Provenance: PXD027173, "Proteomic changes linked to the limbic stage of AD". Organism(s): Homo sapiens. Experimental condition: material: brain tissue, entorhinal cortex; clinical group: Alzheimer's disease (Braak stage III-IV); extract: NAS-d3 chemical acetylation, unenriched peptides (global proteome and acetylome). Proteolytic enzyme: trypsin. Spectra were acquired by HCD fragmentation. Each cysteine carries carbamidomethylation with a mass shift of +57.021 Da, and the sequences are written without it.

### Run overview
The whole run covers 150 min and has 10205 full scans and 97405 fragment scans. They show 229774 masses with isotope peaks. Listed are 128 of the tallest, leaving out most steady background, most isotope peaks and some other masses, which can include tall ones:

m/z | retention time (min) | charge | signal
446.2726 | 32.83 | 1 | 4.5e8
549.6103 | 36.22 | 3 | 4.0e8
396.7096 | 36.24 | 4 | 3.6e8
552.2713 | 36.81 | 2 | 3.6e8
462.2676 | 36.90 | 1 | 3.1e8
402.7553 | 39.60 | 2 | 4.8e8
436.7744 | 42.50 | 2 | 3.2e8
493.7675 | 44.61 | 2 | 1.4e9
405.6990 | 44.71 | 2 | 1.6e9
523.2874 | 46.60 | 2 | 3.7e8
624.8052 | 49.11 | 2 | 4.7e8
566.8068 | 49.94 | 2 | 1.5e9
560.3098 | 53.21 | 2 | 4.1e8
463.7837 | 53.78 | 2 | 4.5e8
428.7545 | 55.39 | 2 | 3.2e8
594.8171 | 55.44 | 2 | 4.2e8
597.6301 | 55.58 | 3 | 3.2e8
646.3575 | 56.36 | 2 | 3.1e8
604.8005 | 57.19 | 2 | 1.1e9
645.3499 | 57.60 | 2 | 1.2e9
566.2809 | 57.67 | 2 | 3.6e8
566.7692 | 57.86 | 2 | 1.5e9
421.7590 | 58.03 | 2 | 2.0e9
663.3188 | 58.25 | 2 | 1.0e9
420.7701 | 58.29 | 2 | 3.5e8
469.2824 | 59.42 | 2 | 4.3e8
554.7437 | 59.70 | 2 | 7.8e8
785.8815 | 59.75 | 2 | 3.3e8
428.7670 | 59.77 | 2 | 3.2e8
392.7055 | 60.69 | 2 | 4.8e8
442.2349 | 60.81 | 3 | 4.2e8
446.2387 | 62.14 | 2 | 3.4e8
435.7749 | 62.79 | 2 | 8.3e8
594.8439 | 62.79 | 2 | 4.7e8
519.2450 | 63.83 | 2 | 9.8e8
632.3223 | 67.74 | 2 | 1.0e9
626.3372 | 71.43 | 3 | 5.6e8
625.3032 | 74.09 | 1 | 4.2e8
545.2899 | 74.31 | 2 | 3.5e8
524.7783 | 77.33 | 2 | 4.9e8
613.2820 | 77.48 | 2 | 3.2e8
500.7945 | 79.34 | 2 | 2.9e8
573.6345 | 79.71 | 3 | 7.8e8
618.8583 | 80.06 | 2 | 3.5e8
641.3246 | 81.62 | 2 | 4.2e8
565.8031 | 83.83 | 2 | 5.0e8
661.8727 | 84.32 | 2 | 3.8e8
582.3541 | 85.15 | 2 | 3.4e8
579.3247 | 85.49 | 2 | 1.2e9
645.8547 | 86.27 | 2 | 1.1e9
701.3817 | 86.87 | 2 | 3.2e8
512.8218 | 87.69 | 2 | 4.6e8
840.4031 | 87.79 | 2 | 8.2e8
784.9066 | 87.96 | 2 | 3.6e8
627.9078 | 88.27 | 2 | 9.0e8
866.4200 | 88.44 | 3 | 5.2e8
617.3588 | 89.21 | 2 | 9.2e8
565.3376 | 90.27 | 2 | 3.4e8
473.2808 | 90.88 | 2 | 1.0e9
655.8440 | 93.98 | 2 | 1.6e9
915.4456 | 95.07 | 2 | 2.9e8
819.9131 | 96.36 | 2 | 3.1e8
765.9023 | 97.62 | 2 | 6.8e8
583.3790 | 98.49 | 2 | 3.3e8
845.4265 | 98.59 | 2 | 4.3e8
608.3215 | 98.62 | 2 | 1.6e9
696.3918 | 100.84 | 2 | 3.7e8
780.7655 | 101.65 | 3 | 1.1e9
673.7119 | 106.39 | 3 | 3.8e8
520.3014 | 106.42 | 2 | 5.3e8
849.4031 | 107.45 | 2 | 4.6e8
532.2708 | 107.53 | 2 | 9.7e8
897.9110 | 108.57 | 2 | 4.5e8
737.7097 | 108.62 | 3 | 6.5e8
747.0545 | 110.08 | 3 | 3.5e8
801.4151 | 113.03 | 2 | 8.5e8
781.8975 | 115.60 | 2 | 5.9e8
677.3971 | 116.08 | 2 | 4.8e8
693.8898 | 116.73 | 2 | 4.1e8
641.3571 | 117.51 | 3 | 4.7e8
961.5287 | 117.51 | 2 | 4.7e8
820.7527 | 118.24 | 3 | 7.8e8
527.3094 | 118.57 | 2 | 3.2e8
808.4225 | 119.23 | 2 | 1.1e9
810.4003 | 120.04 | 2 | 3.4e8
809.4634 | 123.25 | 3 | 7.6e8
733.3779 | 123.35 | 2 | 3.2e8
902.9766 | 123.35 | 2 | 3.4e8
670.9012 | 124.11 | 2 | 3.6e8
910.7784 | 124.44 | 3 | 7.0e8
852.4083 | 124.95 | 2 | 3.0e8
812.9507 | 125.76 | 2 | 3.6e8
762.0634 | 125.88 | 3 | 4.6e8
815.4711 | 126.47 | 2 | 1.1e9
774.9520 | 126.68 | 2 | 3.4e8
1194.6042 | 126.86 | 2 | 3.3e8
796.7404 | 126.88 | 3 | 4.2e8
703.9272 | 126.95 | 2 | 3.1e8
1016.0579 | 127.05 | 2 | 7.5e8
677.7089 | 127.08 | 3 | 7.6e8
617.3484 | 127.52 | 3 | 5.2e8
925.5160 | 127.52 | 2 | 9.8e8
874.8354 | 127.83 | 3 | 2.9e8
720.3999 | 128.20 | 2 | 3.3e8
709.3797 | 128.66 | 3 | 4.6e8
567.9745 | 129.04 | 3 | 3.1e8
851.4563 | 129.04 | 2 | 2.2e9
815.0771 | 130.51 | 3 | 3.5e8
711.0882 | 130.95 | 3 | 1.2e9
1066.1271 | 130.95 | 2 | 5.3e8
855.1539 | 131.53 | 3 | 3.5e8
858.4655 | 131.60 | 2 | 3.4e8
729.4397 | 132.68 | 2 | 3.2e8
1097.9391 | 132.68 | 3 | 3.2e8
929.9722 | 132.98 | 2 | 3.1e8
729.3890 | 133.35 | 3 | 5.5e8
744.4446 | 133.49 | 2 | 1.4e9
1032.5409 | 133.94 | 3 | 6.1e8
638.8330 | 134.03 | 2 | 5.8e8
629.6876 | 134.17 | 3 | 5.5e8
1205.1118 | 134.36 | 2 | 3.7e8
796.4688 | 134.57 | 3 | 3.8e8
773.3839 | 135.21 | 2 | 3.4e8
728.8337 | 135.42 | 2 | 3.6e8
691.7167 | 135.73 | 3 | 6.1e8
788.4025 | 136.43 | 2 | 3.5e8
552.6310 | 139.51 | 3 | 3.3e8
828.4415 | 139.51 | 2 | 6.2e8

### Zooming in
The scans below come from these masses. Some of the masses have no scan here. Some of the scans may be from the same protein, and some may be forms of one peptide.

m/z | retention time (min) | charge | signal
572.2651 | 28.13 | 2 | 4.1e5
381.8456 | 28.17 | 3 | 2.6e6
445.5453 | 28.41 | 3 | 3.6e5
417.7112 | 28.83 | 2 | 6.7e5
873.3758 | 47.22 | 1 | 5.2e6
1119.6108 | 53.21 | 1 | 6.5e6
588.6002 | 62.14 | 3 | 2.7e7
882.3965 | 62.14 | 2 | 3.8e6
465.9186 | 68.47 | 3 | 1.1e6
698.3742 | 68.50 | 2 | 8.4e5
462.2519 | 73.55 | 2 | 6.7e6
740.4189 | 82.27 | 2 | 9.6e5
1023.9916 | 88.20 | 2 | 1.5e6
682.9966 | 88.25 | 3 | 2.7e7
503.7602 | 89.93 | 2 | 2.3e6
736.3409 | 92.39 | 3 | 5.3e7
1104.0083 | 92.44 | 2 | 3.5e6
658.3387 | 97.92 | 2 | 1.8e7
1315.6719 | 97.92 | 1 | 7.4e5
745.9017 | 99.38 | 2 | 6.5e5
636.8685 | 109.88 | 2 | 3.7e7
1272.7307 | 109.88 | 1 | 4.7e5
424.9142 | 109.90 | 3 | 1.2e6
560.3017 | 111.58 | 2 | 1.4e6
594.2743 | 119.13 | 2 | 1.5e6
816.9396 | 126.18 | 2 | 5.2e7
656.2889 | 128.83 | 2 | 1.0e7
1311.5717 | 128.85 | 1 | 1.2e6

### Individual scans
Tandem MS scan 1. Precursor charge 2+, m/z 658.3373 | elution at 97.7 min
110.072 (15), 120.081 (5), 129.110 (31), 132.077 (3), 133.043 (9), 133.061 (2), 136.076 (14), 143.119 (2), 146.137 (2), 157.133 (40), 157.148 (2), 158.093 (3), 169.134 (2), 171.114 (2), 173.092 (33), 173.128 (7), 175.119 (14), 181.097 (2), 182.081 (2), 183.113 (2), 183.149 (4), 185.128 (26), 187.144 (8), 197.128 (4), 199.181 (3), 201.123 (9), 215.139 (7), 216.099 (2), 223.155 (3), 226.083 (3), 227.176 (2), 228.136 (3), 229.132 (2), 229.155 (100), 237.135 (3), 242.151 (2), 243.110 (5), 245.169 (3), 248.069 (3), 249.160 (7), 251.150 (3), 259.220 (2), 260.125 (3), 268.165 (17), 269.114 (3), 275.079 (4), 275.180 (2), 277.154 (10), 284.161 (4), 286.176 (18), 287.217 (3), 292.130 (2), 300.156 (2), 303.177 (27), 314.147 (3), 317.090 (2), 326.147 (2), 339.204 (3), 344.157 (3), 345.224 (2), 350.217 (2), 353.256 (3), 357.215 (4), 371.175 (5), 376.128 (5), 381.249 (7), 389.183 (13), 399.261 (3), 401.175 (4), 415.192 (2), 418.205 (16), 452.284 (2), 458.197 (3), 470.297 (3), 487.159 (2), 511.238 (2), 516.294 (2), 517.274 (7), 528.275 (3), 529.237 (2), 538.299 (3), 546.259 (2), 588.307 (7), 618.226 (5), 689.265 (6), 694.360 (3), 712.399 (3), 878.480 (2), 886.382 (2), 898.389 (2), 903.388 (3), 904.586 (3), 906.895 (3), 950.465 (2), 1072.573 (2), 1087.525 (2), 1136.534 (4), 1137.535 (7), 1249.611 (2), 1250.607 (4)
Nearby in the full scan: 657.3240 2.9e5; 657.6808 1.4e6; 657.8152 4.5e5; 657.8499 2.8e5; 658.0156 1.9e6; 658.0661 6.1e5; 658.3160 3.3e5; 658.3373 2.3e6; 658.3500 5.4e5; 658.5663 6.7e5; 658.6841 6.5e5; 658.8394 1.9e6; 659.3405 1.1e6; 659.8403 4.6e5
Labelled peaks: 229.155 y2 +PL; 389.183 y3 +C; 185.128 b2 +AI; 286.176 b3 +T; 399.261 b4 +I; 470.297 b5 +A; 712.399 b7 +NQ; 1087.525 b10 +TNC; 371.175 y3-H2O; 268.165 b3-H2O; 381.249 b4-H2O; 452.284 b5-H2O; 157.133 a2; 314.147 int. ANQ; 326.147 int. NQT-H2O; 344.157 int. NQT; 376.128 int. TNC; 415.192 int. ANQT; 458.197 int. NQTN; 133.043 immonium C(cam)
Possible sequences:
  AITIANQTNCPL	99%
Source protein: Dihydropyrimidinase-related protein 2 (DPYSL2, Q16555)

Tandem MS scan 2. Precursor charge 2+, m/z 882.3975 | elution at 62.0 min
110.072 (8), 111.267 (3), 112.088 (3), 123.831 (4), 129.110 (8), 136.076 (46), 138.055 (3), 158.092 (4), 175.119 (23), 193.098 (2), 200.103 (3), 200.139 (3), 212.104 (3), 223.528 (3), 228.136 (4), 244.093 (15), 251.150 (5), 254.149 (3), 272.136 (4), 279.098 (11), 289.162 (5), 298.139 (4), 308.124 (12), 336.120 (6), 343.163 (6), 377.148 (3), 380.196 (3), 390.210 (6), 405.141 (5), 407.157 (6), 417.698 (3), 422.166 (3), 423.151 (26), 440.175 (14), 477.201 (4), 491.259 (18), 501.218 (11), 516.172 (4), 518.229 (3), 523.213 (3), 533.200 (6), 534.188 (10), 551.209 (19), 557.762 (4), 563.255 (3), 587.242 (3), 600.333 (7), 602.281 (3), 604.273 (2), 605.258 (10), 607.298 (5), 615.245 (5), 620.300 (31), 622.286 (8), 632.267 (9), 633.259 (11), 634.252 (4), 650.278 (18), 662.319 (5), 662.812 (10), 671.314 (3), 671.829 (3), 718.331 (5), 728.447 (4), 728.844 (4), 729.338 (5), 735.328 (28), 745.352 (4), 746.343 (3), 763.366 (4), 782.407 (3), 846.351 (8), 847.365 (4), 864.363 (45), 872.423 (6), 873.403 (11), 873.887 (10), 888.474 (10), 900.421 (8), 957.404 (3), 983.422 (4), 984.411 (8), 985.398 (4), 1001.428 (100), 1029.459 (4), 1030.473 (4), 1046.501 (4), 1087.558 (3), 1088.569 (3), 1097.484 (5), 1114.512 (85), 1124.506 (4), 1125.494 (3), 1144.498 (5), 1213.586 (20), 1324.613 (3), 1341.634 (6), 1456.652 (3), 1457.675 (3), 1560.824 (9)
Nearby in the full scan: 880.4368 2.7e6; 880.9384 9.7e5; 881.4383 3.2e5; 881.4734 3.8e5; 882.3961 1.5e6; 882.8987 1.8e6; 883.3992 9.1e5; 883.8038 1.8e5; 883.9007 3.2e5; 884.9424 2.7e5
Labelled peaks: 175.119 y1 +R; 289.162 y2 +N; 390.210 y3 +T; 491.259 y4 +T; 620.300 y5 +E; 735.328 y6 +D; 864.363 y7 +E; 1001.428 y8 +H; 501.218 y8(2+); 1114.512 y9 +L; 557.762 y9(2+); 1213.586 y10 +V; 607.298 y10(2+); 1341.634 y11 +Q; 1456.652 y12 +D; 728.844 y12(2+); 308.124 b3 +SGY; 423.151 b4 +D; 551.209 b5 +Q; 650.278 b6 +V; 763.366 b7 +L; 900.421 b8 +H; 1029.459 b9 +E; 1144.498 b10 +D; 158.092 y1-NH3; 272.136 y2-NH3; 846.351 y7-H2O; 983.422 y8-H2O; 984.411 y8-NH3; 1097.484 y9-NH3; 1324.613 y11-NH3; 662.319 y11-H2O(2+); 662.812 y11-NH3(2+); 405.141 b4-H2O; 533.200 b5-H2O; 534.188 b5-NH3; 632.267 b6-H2O; 633.259 b6-NH3; 745.352 b7-H2O; 746.343 b7-NH3; 523.213 a5; 622.286 a6; 872.423 a8; 873.887 precursor-NH3(2+); 200.139 int. QV-CO; 228.136 int. QV; 244.093 int. DQ; 251.150 int. LH; 279.098 int. YD; 336.120 int. GYD; 343.163 int. DQV; 380.196 int. LHE; 407.157 int. YDQ; 110.072 immonium H; 112.088 immonium R-NH3; 136.076 immonium Y
Possible sequences:
  SGYDQVLHEDETTNR	99%
Source protein: Guanine nucleotide-binding protein G(o) subunit alpha (GNAO1, P09471)

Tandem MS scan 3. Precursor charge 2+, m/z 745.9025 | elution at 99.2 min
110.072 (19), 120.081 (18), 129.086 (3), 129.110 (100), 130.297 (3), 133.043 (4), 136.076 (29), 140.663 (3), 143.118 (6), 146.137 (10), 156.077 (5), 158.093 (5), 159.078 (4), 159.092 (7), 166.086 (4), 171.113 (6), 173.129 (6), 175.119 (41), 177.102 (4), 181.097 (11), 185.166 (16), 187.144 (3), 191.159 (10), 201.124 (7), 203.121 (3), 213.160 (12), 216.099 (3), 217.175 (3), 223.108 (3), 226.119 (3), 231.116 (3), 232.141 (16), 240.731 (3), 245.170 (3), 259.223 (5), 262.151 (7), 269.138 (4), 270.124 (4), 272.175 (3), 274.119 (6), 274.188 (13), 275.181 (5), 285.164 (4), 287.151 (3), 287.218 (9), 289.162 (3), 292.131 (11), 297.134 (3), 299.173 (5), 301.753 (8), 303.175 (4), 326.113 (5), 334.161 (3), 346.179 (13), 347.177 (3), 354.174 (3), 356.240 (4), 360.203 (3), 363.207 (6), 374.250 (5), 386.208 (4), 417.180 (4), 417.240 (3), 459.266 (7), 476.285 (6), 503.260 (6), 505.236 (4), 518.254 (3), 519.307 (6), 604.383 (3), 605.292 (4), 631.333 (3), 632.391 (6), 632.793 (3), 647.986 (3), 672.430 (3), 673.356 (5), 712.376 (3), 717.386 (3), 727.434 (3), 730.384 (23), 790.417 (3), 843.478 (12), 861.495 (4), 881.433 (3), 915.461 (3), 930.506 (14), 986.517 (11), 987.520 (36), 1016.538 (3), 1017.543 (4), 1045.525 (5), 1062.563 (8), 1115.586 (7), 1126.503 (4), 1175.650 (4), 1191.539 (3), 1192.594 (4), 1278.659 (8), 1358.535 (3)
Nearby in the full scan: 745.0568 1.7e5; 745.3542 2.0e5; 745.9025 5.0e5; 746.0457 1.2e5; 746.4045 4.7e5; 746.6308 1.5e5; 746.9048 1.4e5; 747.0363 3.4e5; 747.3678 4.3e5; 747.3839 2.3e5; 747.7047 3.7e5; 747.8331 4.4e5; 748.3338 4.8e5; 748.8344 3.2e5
Labelled peaks: 175.119 y1 +R; 232.141 y2 +G; 503.260 y5 +VGD; 673.356 y7 +GI; 730.384 y8 +G; 843.478 y9 +I; 930.506 y10 +S; 987.520 y11 +G; 1115.586 y12 +Q; 1278.659 y13 +Y; 213.160 b2 +LV; 158.093 y1-NH3; 712.376 y8-H2O; 185.166 a2; 136.076 immonium Y
Possible sequences:
  LVYQGSIGGIVGDGR	99%
Source protein: Protein TANC2 (TANC2, Q9HCD6)

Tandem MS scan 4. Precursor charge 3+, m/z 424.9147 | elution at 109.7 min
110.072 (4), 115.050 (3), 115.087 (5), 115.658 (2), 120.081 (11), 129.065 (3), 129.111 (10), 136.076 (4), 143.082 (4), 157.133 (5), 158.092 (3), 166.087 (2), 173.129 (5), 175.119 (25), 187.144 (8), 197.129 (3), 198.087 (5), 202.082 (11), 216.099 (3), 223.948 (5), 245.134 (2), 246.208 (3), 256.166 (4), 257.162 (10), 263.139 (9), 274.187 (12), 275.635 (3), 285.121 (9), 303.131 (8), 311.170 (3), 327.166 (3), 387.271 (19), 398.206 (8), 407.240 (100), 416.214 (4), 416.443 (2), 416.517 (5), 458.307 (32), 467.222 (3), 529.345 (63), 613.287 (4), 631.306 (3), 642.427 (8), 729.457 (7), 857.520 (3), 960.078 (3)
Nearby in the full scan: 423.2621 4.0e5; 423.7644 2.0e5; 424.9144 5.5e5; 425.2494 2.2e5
Labelled peaks: 175.119 y1 +R; 274.187 y2 +V; 387.271 y3 +I; 458.307 y4 +A; 529.345 y5 +A; 642.427 y6 +L; 729.457 y7 +S; 857.520 y8 +Q; 202.082 b2 +SN; 303.131 b3 +T; 416.214 b4 +I; 631.306 b6 +QS; 158.092 y1-NH3; 257.162 y2-NH3; 285.121 b3-H2O; 398.206 b4-H2O; 613.287 b6-H2O; 115.087 int. AA-CO; 143.082 int. AA; 198.087 int. NT-H2O; 216.099 int. NT; 256.166 int. LAA
Possible sequences:
  SNTIQSLAAIVR	99%
Source protein: Guanine nucleotide-binding protein G(o) subunit alpha (GNAO1, P09471)

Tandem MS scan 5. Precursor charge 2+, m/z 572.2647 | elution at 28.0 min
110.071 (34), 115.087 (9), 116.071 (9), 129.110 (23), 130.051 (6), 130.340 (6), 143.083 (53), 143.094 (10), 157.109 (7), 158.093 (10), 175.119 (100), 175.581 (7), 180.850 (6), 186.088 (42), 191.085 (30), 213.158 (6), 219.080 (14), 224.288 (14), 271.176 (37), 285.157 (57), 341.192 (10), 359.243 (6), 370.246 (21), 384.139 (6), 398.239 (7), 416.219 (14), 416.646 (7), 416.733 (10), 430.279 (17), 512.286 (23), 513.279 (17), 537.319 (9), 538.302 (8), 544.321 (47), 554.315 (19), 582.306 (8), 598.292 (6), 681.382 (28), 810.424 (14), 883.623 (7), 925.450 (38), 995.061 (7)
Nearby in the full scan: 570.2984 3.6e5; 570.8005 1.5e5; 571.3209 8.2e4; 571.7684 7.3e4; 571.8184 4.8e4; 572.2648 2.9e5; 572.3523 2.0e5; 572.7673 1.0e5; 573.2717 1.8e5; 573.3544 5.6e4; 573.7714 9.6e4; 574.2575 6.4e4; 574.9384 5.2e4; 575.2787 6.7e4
Labelled peaks: 175.119 y1 +R; 359.243 y3 +AL; 430.279 y4 +A; 544.321 y5 +N; 681.382 y6 +H; 341.192 y6(2+); 810.424 y7 +E; 925.450 y8 +D; 219.080 b2 +SM; 157.109 y1-H2O; 158.093 y1-NH3; 271.176 y2-NH3; 384.139 b7-H2O(2+); 191.085 a2; 115.087 int. AA-CO; 143.083 int. AA; 186.088 int. NA; 110.071 immonium H
Possible sequences:
  SMDEHNAALR	99%
Source protein: G-protein coupled receptor family C group 5 member B (GPRC5B, Q9NZH0)

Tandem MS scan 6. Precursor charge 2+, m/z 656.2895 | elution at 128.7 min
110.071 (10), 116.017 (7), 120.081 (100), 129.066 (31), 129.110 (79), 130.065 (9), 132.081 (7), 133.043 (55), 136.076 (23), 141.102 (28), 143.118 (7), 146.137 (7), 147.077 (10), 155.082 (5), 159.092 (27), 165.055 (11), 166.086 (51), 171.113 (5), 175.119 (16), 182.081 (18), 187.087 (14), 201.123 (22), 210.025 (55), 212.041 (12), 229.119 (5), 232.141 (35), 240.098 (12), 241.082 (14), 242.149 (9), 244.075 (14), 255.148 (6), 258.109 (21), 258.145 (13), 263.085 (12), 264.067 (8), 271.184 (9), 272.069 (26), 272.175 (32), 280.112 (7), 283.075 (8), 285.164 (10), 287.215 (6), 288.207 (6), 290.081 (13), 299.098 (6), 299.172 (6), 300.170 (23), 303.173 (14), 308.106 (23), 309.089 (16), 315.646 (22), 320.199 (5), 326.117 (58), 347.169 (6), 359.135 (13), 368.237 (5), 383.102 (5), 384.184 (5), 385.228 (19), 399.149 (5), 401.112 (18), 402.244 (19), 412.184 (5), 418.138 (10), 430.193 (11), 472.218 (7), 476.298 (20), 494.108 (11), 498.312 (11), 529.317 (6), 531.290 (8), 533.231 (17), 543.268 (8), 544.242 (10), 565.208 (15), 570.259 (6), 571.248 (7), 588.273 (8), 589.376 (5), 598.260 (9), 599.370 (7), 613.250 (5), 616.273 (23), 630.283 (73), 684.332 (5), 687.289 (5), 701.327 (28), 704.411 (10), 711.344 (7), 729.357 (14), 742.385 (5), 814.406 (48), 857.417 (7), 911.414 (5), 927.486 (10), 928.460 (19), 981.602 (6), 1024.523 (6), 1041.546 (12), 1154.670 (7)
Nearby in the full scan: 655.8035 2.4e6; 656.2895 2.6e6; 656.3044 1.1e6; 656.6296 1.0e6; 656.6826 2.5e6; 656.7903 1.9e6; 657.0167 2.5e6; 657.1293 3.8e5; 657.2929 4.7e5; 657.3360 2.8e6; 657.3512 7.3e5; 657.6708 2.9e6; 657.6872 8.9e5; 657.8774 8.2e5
Labelled peaks: 166.086 y1 +F; 326.117 y2 +C; 300.170 b2 +LW; 472.218 b4 +GD; 616.273 b6 +SG; 729.357 b7 +I; 857.417 b8 +Q; 308.106 y2-H2O; 565.208 y4-H2O; 598.260 b6-H2O; 711.344 b7-H2O; 272.175 a2; 588.273 a6; 258.145 int. SGI; 299.172 int. GIQ; 359.135 int. WGD; 418.138 int. QEC; 120.081 immonium F; 133.043 immonium C(cam); 159.092 immonium W
Possible sequences:
  LWGDSGIQECF	99%
Source protein: Guanine nucleotide-binding protein G(o) subunit alpha (GNAO1, P09471)

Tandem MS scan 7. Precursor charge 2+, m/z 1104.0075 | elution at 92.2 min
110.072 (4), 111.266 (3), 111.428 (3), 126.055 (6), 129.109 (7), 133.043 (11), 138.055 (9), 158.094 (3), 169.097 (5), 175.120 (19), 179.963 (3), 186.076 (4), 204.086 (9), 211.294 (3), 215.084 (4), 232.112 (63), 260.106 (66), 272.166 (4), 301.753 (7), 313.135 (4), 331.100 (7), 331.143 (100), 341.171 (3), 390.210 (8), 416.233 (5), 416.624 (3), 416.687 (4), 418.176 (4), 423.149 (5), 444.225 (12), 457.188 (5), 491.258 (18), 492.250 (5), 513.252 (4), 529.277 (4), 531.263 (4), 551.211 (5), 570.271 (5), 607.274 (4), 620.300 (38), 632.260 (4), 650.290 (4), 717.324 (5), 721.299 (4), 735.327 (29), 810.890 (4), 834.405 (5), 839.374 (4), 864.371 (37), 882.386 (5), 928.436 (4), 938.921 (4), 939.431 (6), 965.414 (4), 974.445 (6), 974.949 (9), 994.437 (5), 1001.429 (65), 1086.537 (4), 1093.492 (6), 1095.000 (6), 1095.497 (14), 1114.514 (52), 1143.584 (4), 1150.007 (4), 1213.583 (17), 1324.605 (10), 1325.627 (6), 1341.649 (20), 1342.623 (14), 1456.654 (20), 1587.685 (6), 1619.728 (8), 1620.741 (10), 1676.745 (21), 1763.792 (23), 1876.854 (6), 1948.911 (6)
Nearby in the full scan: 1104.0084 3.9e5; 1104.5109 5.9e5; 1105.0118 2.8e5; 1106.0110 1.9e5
Relative to scan 2, the neutral mass is about 443.22 Da heavier. Recurring here: that scan's y5, y6, y7, y8, y9, y10, y11 and y12. Moved by the same mass: that scan's b5 to 994.437 (b9 here), b6 to 1093.492 (b10 here), b10 to 1587.685 (b14 here).
Labelled peaks: 175.120 y1 +R; 390.210 y3 +TN; 491.258 y4 +T; 620.300 y5 +E; 735.327 y6 +D; 864.371 y7 +E; 1001.429 y8 +H; 1114.514 y9 +L; 1213.583 y10 +V; 1341.649 y11 +Q; 1456.654 y12 +D; 1619.728 y13 +Y; 1676.745 y14 +G; 1763.792 y15 +S; 882.386 y15(2+); 1876.854 y16 +L; 938.921 y16(2+); 974.445 y17(2+) +A; 260.106 b2 +CV; 331.143 b3 +A; 444.225 b4 +L; 531.263 b5 +S; 994.437 b9; 1093.492 b10 +V; 1587.685 b14; 158.094 y1-NH3; 717.324 y6-H2O; 1324.605 y11-NH3; 313.135 b3-H2O; 513.252 b5-H2O; 570.271 b6-H2O; 1325.627 b12-H2O; 133.043 a1; 232.112 a2; 416.233 a4; 1095.000 precursor-H2O(2+); 1095.497 precursor-NH3(2+); 423.149 int. SGYD; 110.072 immonium H; 939.431 y16(2+) iso1; 974.949 y17(2+) iso1; 1620.741 y13 iso1
Possible sequences:
  CVALSGYDQVLHEDETTNR	99%
Source protein: Guanine nucleotide-binding protein G(o) subunit alpha (GNAO1, P09471)

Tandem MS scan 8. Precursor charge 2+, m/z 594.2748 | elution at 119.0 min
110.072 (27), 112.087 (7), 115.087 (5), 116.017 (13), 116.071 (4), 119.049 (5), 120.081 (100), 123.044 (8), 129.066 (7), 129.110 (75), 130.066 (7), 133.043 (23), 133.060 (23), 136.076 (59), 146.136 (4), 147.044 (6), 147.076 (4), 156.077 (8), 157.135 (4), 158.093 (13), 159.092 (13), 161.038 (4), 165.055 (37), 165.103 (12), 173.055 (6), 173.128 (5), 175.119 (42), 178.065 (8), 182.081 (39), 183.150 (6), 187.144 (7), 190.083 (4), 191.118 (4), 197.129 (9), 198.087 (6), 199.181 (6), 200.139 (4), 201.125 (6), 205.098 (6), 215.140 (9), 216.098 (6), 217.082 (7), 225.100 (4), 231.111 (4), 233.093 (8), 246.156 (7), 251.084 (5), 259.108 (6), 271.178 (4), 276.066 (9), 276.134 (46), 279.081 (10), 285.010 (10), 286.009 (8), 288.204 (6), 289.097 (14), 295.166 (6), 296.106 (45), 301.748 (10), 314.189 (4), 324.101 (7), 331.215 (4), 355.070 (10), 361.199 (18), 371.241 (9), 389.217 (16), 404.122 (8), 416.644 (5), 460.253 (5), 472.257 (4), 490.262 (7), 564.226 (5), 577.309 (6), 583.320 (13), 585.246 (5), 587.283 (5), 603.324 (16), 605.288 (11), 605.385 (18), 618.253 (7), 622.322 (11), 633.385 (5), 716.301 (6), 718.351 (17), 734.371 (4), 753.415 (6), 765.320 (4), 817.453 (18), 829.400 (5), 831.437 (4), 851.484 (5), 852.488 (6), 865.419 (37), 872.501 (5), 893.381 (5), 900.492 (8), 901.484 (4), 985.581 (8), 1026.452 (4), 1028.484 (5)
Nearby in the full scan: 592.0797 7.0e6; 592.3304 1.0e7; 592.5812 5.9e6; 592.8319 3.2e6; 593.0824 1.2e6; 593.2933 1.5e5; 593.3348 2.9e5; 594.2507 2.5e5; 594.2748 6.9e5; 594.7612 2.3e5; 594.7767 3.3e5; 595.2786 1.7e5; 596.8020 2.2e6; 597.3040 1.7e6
Labelled peaks: 182.081 y1 +Y; 295.166 y2 +I; 276.134 b2 +FQ; 389.217 b3 +L; 490.262 b4 +T; 605.288 b5 +D; 765.320 b6 +C; 893.381 b7 +Q; 259.108 b2-NH3; 472.257 b4-H2O; 587.283 b5-H2O; 404.122 int. DCQ; 120.081 immonium F; 133.043 immonium C(cam); 136.076 immonium Y
Possible sequences:
  FQLTDCQIY	99%
Source protein: Dihydropyrimidinase-related protein 2 (DPYSL2, Q16555)

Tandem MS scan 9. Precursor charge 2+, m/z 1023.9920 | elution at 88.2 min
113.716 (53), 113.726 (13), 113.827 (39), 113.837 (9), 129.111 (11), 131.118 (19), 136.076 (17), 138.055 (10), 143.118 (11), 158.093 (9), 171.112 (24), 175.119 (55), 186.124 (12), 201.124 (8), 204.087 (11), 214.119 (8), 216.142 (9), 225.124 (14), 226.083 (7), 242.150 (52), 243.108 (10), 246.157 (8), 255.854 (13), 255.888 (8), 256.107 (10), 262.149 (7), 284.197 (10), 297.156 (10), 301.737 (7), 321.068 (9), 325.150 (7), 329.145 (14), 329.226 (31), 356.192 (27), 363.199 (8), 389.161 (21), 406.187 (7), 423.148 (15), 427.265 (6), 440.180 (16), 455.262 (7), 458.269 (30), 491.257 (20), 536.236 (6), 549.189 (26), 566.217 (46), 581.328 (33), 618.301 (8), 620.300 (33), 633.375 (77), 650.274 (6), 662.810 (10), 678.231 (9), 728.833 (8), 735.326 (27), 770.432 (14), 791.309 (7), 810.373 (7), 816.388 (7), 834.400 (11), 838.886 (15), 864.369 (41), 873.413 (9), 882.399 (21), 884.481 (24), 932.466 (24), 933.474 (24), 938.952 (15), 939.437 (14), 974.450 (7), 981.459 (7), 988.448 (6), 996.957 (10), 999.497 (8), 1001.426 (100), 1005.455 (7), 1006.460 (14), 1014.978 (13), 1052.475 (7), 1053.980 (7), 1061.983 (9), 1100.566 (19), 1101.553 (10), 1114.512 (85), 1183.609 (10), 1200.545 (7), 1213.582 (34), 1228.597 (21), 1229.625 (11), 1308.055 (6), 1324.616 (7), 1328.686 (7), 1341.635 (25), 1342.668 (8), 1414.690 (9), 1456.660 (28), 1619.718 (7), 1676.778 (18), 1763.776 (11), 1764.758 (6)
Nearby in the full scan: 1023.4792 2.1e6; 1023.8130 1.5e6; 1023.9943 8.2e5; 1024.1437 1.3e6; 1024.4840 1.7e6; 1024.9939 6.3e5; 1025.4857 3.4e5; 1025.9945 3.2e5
Relative to scan 7, this peptide measures about 160.03 Da lighter. Shared peaks include that scan's y9, y10, y11, y12, y13, y15, y15(2+) and y17(2+). Shifted by that mass: that scan's b3 to 171.112 (b2 here), b4 to 284.197 (b3 here), b9 to 834.400 (b8 here), b10 to 933.474 (b9 here).
Labelled peaks: 175.119 y1 +R; 491.257 y4 +TTN; 620.300 y5 +E; 735.326 y6 +D; 864.369 y7 +E; 1001.426 y8 +H; 1114.512 y9 +L; 1213.582 y10 +V; 1341.635 y11 +Q; 1456.660 y12 +D; 728.833 y12(2+); 1619.718 y13 +Y; 810.373 y13(2+); 838.886 y14(2+) +G; 1763.776 y15 +S; 882.399 y15(2+); 938.952 y16(2+) +L; 974.450 y17(2+) +A; 171.112 b2 +VA; 284.197 b3 +L; 834.400 b8; 933.474 b9 +V; 1183.609 b11 +LH; 158.093 y1-NH3; 1324.616 y11-NH3; 662.810 y11-NH3(2+); 816.388 b8-H2O; 143.118 a2; 1014.978 precursor-H2O(2+); 201.124 int. LS; 423.148 int. SGYD; 136.076 immonium Y
Possible sequences:
  VALSGYDQVLHEDETTNR	99%
Source protein: Guanine nucleotide-binding protein G(o) subunit alpha (GNAO1, P09471)

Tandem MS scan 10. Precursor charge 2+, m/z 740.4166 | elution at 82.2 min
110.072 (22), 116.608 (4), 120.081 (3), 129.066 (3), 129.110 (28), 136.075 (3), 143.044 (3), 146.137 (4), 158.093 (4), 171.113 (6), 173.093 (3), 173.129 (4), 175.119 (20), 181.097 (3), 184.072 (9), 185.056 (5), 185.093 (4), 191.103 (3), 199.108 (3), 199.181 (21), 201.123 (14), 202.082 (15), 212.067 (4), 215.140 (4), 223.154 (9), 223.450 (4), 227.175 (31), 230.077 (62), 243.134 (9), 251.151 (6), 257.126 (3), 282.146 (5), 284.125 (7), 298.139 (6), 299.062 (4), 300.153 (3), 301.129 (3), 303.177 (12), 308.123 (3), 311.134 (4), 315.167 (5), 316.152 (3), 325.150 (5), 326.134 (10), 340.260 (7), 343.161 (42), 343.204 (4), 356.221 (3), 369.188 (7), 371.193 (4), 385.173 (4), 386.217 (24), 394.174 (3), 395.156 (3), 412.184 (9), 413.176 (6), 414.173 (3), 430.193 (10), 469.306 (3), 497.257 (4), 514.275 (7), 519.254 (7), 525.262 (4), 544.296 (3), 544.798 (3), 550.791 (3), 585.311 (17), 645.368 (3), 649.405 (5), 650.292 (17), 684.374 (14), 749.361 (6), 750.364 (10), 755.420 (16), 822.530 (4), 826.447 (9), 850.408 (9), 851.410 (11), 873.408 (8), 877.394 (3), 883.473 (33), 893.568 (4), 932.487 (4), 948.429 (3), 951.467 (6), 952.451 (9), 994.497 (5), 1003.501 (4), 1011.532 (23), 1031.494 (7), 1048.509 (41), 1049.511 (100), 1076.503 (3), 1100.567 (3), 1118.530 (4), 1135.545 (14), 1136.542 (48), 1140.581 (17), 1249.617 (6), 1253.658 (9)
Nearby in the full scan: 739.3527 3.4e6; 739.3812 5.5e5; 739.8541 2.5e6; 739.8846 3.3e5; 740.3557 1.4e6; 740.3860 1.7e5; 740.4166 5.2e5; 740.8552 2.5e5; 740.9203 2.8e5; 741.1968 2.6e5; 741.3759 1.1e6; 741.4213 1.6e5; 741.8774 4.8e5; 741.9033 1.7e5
Labelled peaks: 175.119 y1 +R; 386.217 y3 +PN; 514.275 y4 +Q; 585.311 y5 +A; 684.374 y6 +V; 755.420 y7 +A; 826.447 y8 +A; 883.473 y9 +G; 1011.532 y10 +Q; 1140.581 y11 +E; 1253.658 y12 +L; 227.175 b2 +LL; 340.260 b3 +L; 469.306 b4 +E; 158.093 y1-NH3; 369.188 y3-NH3; 994.497 y10-NH3; 199.181 a2; 257.126 int. QGA; 356.221 int. LLE; 371.193 int. LEQ
Possible sequences:
  LLLEQGAAVAQPNR	99%
Source protein: Protein TANC2 (TANC2, Q9HCD6)
Further peaks fit a co-eluting peptide: NDLSPTTVMSEGAR [z=2] - 230.077 b2; 303.177 y3; 343.161 b3; 430.193 b4; 519.254 y5; 650.292 y6; 749.361 y7; 850.408 y8; 1048.509 y10; 1135.545 y11

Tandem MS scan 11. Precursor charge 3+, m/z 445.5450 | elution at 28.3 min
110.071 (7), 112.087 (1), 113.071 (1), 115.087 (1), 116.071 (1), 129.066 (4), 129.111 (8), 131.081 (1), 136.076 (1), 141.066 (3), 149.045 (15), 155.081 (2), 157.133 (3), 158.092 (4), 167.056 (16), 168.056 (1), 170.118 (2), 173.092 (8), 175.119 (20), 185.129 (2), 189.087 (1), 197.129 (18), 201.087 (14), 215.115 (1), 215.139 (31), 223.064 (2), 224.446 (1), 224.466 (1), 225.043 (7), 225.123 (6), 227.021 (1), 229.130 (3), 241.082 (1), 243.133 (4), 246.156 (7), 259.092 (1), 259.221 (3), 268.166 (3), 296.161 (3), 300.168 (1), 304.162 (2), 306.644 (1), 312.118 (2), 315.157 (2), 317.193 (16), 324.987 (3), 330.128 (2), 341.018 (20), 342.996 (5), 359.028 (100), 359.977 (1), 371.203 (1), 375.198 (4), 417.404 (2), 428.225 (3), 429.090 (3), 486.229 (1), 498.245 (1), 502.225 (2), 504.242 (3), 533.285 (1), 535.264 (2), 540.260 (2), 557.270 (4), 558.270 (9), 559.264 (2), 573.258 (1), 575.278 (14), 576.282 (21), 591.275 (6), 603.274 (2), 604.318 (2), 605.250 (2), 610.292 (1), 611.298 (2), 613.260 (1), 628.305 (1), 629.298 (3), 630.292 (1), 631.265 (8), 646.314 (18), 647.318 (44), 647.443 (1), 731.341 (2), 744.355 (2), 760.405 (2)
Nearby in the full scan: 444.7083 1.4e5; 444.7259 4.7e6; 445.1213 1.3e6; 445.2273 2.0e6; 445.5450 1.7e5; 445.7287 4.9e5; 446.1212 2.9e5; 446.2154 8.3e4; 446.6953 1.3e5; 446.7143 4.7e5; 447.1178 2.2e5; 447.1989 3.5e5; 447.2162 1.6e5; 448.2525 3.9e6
Labelled peaks: 175.119 y1 +R; 304.162 y2 +E; 375.198 y3 +A; 504.242 y4 +E; 591.275 y5 +S; 502.225 b4; 631.265 b5 +E; 744.355 b6 +L; 158.092 y1-NH3; 486.229 y4-H2O; 573.258 y5-H2O; 613.260 b5-H2O; 603.274 a5; 112.087 immonium R-NH3
Possible sequences:
  ERSEELSEAER	90%
Source protein: Cytoglobin (CYGB, Q8WWM9)

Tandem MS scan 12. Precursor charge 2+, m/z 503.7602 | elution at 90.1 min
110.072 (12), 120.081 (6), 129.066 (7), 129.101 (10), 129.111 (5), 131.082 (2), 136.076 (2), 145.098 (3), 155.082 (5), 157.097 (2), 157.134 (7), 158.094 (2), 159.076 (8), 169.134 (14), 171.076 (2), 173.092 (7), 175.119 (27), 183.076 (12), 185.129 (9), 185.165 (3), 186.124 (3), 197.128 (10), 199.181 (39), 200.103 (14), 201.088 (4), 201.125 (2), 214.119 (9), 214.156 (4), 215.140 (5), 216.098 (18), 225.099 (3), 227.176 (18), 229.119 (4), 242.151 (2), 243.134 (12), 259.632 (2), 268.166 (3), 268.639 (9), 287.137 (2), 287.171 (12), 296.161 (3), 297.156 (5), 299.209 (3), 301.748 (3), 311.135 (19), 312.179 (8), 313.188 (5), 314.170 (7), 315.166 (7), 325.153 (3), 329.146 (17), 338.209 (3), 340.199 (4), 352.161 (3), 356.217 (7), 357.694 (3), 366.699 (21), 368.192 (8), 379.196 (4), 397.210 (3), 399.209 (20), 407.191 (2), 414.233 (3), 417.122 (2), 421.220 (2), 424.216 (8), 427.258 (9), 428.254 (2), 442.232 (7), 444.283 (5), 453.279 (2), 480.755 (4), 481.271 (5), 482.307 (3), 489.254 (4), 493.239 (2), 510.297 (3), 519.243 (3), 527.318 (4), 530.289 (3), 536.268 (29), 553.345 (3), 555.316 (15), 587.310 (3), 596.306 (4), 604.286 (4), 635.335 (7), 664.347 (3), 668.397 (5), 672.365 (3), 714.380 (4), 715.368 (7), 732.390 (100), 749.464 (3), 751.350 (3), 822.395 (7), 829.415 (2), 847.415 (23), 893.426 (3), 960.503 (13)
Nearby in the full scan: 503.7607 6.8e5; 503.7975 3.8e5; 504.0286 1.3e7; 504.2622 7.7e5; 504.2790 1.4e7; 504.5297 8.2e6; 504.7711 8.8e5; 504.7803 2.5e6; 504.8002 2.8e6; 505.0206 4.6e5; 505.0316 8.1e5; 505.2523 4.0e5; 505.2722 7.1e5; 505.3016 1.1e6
Labelled peaks: 175.119 y1 +R; 489.254 y3 +QW; 604.286 y4 +D; 751.350 y5 +F; 822.395 y6 +A; 893.426 y7 +A; 185.129 b2 +LA; 158.094 y1-NH3; 157.134 a2; 120.081 immonium F
Possible sequences:
  LAAFDQWR	90%
Source protein: Dihydropyrimidinase-related protein 2 (DPYSL2, Q16555)

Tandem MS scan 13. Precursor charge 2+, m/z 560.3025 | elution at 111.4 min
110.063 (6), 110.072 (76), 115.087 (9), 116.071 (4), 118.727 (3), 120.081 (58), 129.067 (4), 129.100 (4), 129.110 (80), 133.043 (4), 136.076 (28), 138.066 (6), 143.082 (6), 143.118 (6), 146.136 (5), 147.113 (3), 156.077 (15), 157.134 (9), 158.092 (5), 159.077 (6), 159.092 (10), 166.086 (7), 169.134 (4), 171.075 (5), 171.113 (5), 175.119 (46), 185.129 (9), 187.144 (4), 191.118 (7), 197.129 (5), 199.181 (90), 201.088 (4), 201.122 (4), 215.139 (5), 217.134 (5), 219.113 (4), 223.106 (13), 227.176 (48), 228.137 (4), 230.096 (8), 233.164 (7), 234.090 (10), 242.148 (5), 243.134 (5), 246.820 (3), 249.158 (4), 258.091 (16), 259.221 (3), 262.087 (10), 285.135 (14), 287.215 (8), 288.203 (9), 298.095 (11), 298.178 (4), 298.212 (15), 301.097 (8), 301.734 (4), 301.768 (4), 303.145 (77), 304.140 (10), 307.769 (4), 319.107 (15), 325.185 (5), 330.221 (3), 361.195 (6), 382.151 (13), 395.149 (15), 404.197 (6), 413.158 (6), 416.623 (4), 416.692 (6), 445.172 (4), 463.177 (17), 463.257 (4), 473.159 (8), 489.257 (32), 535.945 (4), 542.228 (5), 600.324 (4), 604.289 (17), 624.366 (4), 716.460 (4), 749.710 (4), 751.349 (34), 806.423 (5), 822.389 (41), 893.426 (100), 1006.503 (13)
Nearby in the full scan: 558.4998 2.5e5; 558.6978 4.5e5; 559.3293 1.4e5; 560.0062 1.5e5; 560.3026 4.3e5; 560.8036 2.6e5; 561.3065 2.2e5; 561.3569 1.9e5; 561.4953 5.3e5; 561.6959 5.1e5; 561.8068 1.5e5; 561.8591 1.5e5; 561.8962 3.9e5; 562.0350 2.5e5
Relative to scan 12, this peptide measures about 113.08 Da heavier. Recurring here: scan 12's y1, y3, y4, y5, y6 and y7. Shifted by that mass: scan 12's b2 to 298.212 (b3 here).
Labelled peaks: 175.119 y1 +R; 361.195 y2 +W; 489.257 y3 +Q; 604.289 y4 +D; 751.349 y5 +F; 822.389 y6 +A; 893.426 y7 +A; 1006.503 y8 +L; 227.176 b2 +LL; 298.212 b3 +A; 158.092 y1-NH3; 199.181 a2; 115.087 int. AA-CO; 143.082 int. AA; 157.134 int. LA-CO; 185.129 int. LA; 191.118 int. AF-CO; 219.113 int. AF; 120.081 immonium F; 159.092 immonium W
Possible sequences:
  LLAAFDQWR	99%
Source protein: Dihydropyrimidinase-related protein 2 (DPYSL2, Q16555)

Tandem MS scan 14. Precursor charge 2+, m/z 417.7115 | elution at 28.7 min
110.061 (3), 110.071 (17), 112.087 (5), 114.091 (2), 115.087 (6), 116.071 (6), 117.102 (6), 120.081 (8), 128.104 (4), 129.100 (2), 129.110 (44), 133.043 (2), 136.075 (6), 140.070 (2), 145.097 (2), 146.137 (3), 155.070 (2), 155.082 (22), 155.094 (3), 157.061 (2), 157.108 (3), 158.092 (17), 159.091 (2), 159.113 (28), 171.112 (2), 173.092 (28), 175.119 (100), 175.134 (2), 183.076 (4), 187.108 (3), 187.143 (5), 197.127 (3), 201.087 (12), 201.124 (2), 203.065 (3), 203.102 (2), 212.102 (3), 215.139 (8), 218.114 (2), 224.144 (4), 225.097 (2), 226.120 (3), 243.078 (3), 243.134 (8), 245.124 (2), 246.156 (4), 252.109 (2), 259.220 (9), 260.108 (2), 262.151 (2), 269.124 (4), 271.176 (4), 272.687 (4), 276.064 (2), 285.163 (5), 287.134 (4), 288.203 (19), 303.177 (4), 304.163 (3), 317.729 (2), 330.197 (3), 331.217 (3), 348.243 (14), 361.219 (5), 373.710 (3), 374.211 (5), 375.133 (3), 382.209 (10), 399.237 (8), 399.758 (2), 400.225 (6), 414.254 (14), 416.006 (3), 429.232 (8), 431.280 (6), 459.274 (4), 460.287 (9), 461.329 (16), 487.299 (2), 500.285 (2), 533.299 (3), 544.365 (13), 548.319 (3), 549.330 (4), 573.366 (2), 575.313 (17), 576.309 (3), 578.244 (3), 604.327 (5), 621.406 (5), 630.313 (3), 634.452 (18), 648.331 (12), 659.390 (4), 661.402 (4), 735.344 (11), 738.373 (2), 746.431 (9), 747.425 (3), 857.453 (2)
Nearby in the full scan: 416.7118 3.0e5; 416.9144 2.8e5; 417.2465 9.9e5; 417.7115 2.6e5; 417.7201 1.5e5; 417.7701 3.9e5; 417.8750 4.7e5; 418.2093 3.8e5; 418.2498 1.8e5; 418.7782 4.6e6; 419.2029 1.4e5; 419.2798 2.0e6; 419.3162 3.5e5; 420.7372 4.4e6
Labelled peaks: 175.119 y1 +R; 262.151 y2 +S; 361.219 y3 +V; 460.287 y4 +V; 575.313 y5 +D; 735.344 y6 +C; 260.108 b2 +VC; 375.133 b3 +D; 157.108 y1-H2O; 158.092 y1-NH3; 245.124 y2-NH3; 112.087 immonium R-NH3; 133.043 immonium C(cam)
Possible sequences:
  VCDVVSR	99%
Source protein: Guanine nucleotide-binding protein G(o) subunit alpha (GNAO1, P09471)

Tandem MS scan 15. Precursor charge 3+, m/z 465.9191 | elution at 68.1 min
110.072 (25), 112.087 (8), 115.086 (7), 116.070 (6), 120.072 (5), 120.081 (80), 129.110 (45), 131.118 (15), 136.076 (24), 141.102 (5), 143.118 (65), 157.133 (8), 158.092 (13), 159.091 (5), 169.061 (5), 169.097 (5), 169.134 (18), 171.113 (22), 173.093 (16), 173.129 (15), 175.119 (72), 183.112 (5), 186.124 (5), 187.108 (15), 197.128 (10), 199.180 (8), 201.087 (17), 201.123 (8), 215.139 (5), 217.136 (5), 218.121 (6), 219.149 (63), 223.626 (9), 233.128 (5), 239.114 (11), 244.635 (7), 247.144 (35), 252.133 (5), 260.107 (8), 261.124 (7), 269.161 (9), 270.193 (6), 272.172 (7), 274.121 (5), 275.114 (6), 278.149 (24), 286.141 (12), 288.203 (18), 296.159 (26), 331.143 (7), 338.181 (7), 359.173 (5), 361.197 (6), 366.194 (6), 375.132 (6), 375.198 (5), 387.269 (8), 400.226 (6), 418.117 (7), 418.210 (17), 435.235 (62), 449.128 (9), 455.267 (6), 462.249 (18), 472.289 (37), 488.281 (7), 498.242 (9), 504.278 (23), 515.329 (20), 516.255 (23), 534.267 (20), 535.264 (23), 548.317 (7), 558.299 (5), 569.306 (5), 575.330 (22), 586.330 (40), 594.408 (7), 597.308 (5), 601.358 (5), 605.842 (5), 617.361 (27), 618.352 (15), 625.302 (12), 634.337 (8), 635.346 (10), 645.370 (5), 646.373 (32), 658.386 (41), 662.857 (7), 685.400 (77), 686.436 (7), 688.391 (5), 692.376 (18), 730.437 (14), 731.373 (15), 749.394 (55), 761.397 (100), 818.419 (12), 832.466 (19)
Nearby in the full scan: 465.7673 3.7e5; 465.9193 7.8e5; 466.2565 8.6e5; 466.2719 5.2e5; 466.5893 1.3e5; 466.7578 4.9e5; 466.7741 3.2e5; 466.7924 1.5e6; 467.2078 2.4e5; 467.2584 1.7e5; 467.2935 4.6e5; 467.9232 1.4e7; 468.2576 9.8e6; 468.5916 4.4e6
Labelled peaks: 175.119 y1 +R; 338.181 y2 +Y; 435.235 y3 +P; 218.121 y3(2+); 548.317 y4 +L; 635.346 y5 +S; 692.376 y6 +G; 749.394 y7 +G; 375.198 y7(2+); 239.114 b2 +HT; 534.267 b5 +PPT; 761.397 b8 +IGG; 158.092 y1-NH3; 418.210 y3-NH3; 731.373 y7-H2O; 366.194 y7-H2O(2+); 516.255 b5-H2O; 278.149 int. TPP-H2O; 296.159 int. TPP; 110.072 immonium H; 112.087 immonium R-NH3; 136.076 immonium Y
Possible sequences:
  HTPPTIGGSLPYR	99%
Source protein: Abl interactor 2 (ABI2, Q9NYB9)
Further peaks fit a co-eluting peptide: VFVNPSLR [z=2] - 247.144 b2; 288.203 y2; 472.289 y4; 586.330 y5; 685.400 y6; 832.466 y7

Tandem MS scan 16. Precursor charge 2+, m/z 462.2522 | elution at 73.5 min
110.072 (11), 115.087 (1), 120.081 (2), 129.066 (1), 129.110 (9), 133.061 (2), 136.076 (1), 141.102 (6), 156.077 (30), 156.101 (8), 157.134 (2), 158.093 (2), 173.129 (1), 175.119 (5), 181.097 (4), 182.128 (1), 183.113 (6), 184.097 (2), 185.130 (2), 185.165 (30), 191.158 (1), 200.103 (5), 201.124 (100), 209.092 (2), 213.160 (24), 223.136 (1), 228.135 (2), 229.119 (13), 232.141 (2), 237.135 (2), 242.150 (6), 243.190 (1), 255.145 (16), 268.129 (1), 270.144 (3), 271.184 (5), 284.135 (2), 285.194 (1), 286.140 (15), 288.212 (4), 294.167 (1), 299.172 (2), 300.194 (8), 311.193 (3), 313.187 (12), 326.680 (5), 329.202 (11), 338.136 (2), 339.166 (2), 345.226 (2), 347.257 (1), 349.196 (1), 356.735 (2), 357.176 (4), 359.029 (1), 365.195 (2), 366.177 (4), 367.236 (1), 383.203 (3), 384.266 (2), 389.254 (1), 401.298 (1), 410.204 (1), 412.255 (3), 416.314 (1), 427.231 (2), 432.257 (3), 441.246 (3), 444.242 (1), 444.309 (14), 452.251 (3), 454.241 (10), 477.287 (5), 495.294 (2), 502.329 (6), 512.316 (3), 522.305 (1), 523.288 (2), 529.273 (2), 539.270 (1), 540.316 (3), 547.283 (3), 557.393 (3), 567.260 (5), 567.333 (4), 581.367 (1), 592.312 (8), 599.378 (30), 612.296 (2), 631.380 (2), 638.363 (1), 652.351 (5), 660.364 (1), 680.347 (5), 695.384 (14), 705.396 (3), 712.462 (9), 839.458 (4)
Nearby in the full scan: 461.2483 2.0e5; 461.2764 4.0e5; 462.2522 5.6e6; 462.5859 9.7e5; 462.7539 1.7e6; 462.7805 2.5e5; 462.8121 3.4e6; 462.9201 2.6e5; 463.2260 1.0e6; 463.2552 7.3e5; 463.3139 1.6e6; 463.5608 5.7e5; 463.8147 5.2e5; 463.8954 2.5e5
Labelled peaks: 156.077 y1 +H; 255.145 y2 +V; 383.203 y3 +Q; 454.241 y4 +A; 638.363 y6 +AL; 695.384 y7 +G; 229.119 b2 +DL; 286.140 b3 +G; 357.176 b4 +A; 237.135 y2-H2O; 365.195 y3-H2O; 366.177 y3-NH3; 268.129 b3-H2O; 339.166 b4-H2O; 452.251 b5-H2O; 523.288 b6-H2O; 201.124 a2; 129.066 int. GA; 157.134 int. AL-CO; 185.130 int. AL; 200.103 int. AQ; 228.135 int. QV; 242.150 int. LGA; 299.172 int. AQV; 313.187 int. LAQ; 412.255 int. LAQV; 110.072 immonium H
Possible sequences:
  DLGALAQVH	50%
  DIGAIAQVH	50%
Source protein: Dihydropyrimidinase-related protein 2 (DPYSL2, Q16555) (or a close relative)

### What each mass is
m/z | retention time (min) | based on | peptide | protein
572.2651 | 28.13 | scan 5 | SMDEHNAALR | GPRC5B
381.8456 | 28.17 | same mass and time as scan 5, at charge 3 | SMDEHNAALR | GPRC5B
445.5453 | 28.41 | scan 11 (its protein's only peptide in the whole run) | ERSEELSEAER | CYGB (rests on one peptide)
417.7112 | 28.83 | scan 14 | VCDVVSR | GNAO1
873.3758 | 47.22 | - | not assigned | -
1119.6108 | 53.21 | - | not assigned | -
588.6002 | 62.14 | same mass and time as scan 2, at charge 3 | SGYDQVLHEDETTNR | GNAO1
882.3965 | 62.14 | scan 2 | SGYDQVLHEDETTNR | GNAO1
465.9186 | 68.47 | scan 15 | HTPPTIGGSLPYR | ABI2
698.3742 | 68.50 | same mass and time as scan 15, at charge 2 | HTPPTIGGSLPYR | ABI2
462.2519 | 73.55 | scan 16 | DLGALAQVH (I or L uncertain) | DPYSL2 (or a close relative)
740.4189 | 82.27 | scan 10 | LLLEQGAAVAQPNR | TANC2
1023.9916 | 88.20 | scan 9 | VALSGYDQVLHEDETTNR | GNAO1
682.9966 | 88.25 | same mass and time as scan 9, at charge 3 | VALSGYDQVLHEDETTNR | GNAO1
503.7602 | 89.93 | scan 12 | LAAFDQWR | DPYSL2
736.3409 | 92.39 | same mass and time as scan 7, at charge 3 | CVALSGYDQVLHEDETTNR | GNAO1
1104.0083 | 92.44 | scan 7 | CVALSGYDQVLHEDETTNR | GNAO1
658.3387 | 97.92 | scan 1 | AITIANQTNCPL | DPYSL2
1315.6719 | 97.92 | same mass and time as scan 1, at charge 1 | AITIANQTNCPL | DPYSL2
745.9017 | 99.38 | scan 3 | LVYQGSIGGIVGDGR | TANC2
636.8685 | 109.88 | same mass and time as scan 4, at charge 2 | SNTIQSLAAIVR | GNAO1
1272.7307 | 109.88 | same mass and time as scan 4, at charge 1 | SNTIQSLAAIVR | GNAO1
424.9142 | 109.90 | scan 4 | SNTIQSLAAIVR | GNAO1
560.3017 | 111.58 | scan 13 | LLAAFDQWR | DPYSL2
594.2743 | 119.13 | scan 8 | FQLTDCQIY | DPYSL2
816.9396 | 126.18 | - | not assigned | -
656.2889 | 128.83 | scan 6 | LWGDSGIQECF | GNAO1
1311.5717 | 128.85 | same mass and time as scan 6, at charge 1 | LWGDSGIQECF | GNAO1

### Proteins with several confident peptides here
- Scans 1, 8, 12, 13 and 16: 5 peptides of Dihydropyrimidinase-related protein 2 (DPYSL2, Q16555). These scans cover residues 116-124, 174-182, 190-198 and 239-250 of its 572 residues. 1 of the peptides could also come from a close relative.
- Scans 2, 4, 6, 7, 9 and 14: 6 peptides of Guanine nucleotide-binding protein G(o) subunit alpha (GNAO1, P09471). These scans cover residues 75-86, 107-113, 131-141 and 225-243 of its 354 residues.
- Scans 3 and 10: 2 peptides of Protein TANC2 (TANC2, Q9HCD6). These scans cover residues 1052-1065 and 1658-1672 of its 1990 residues.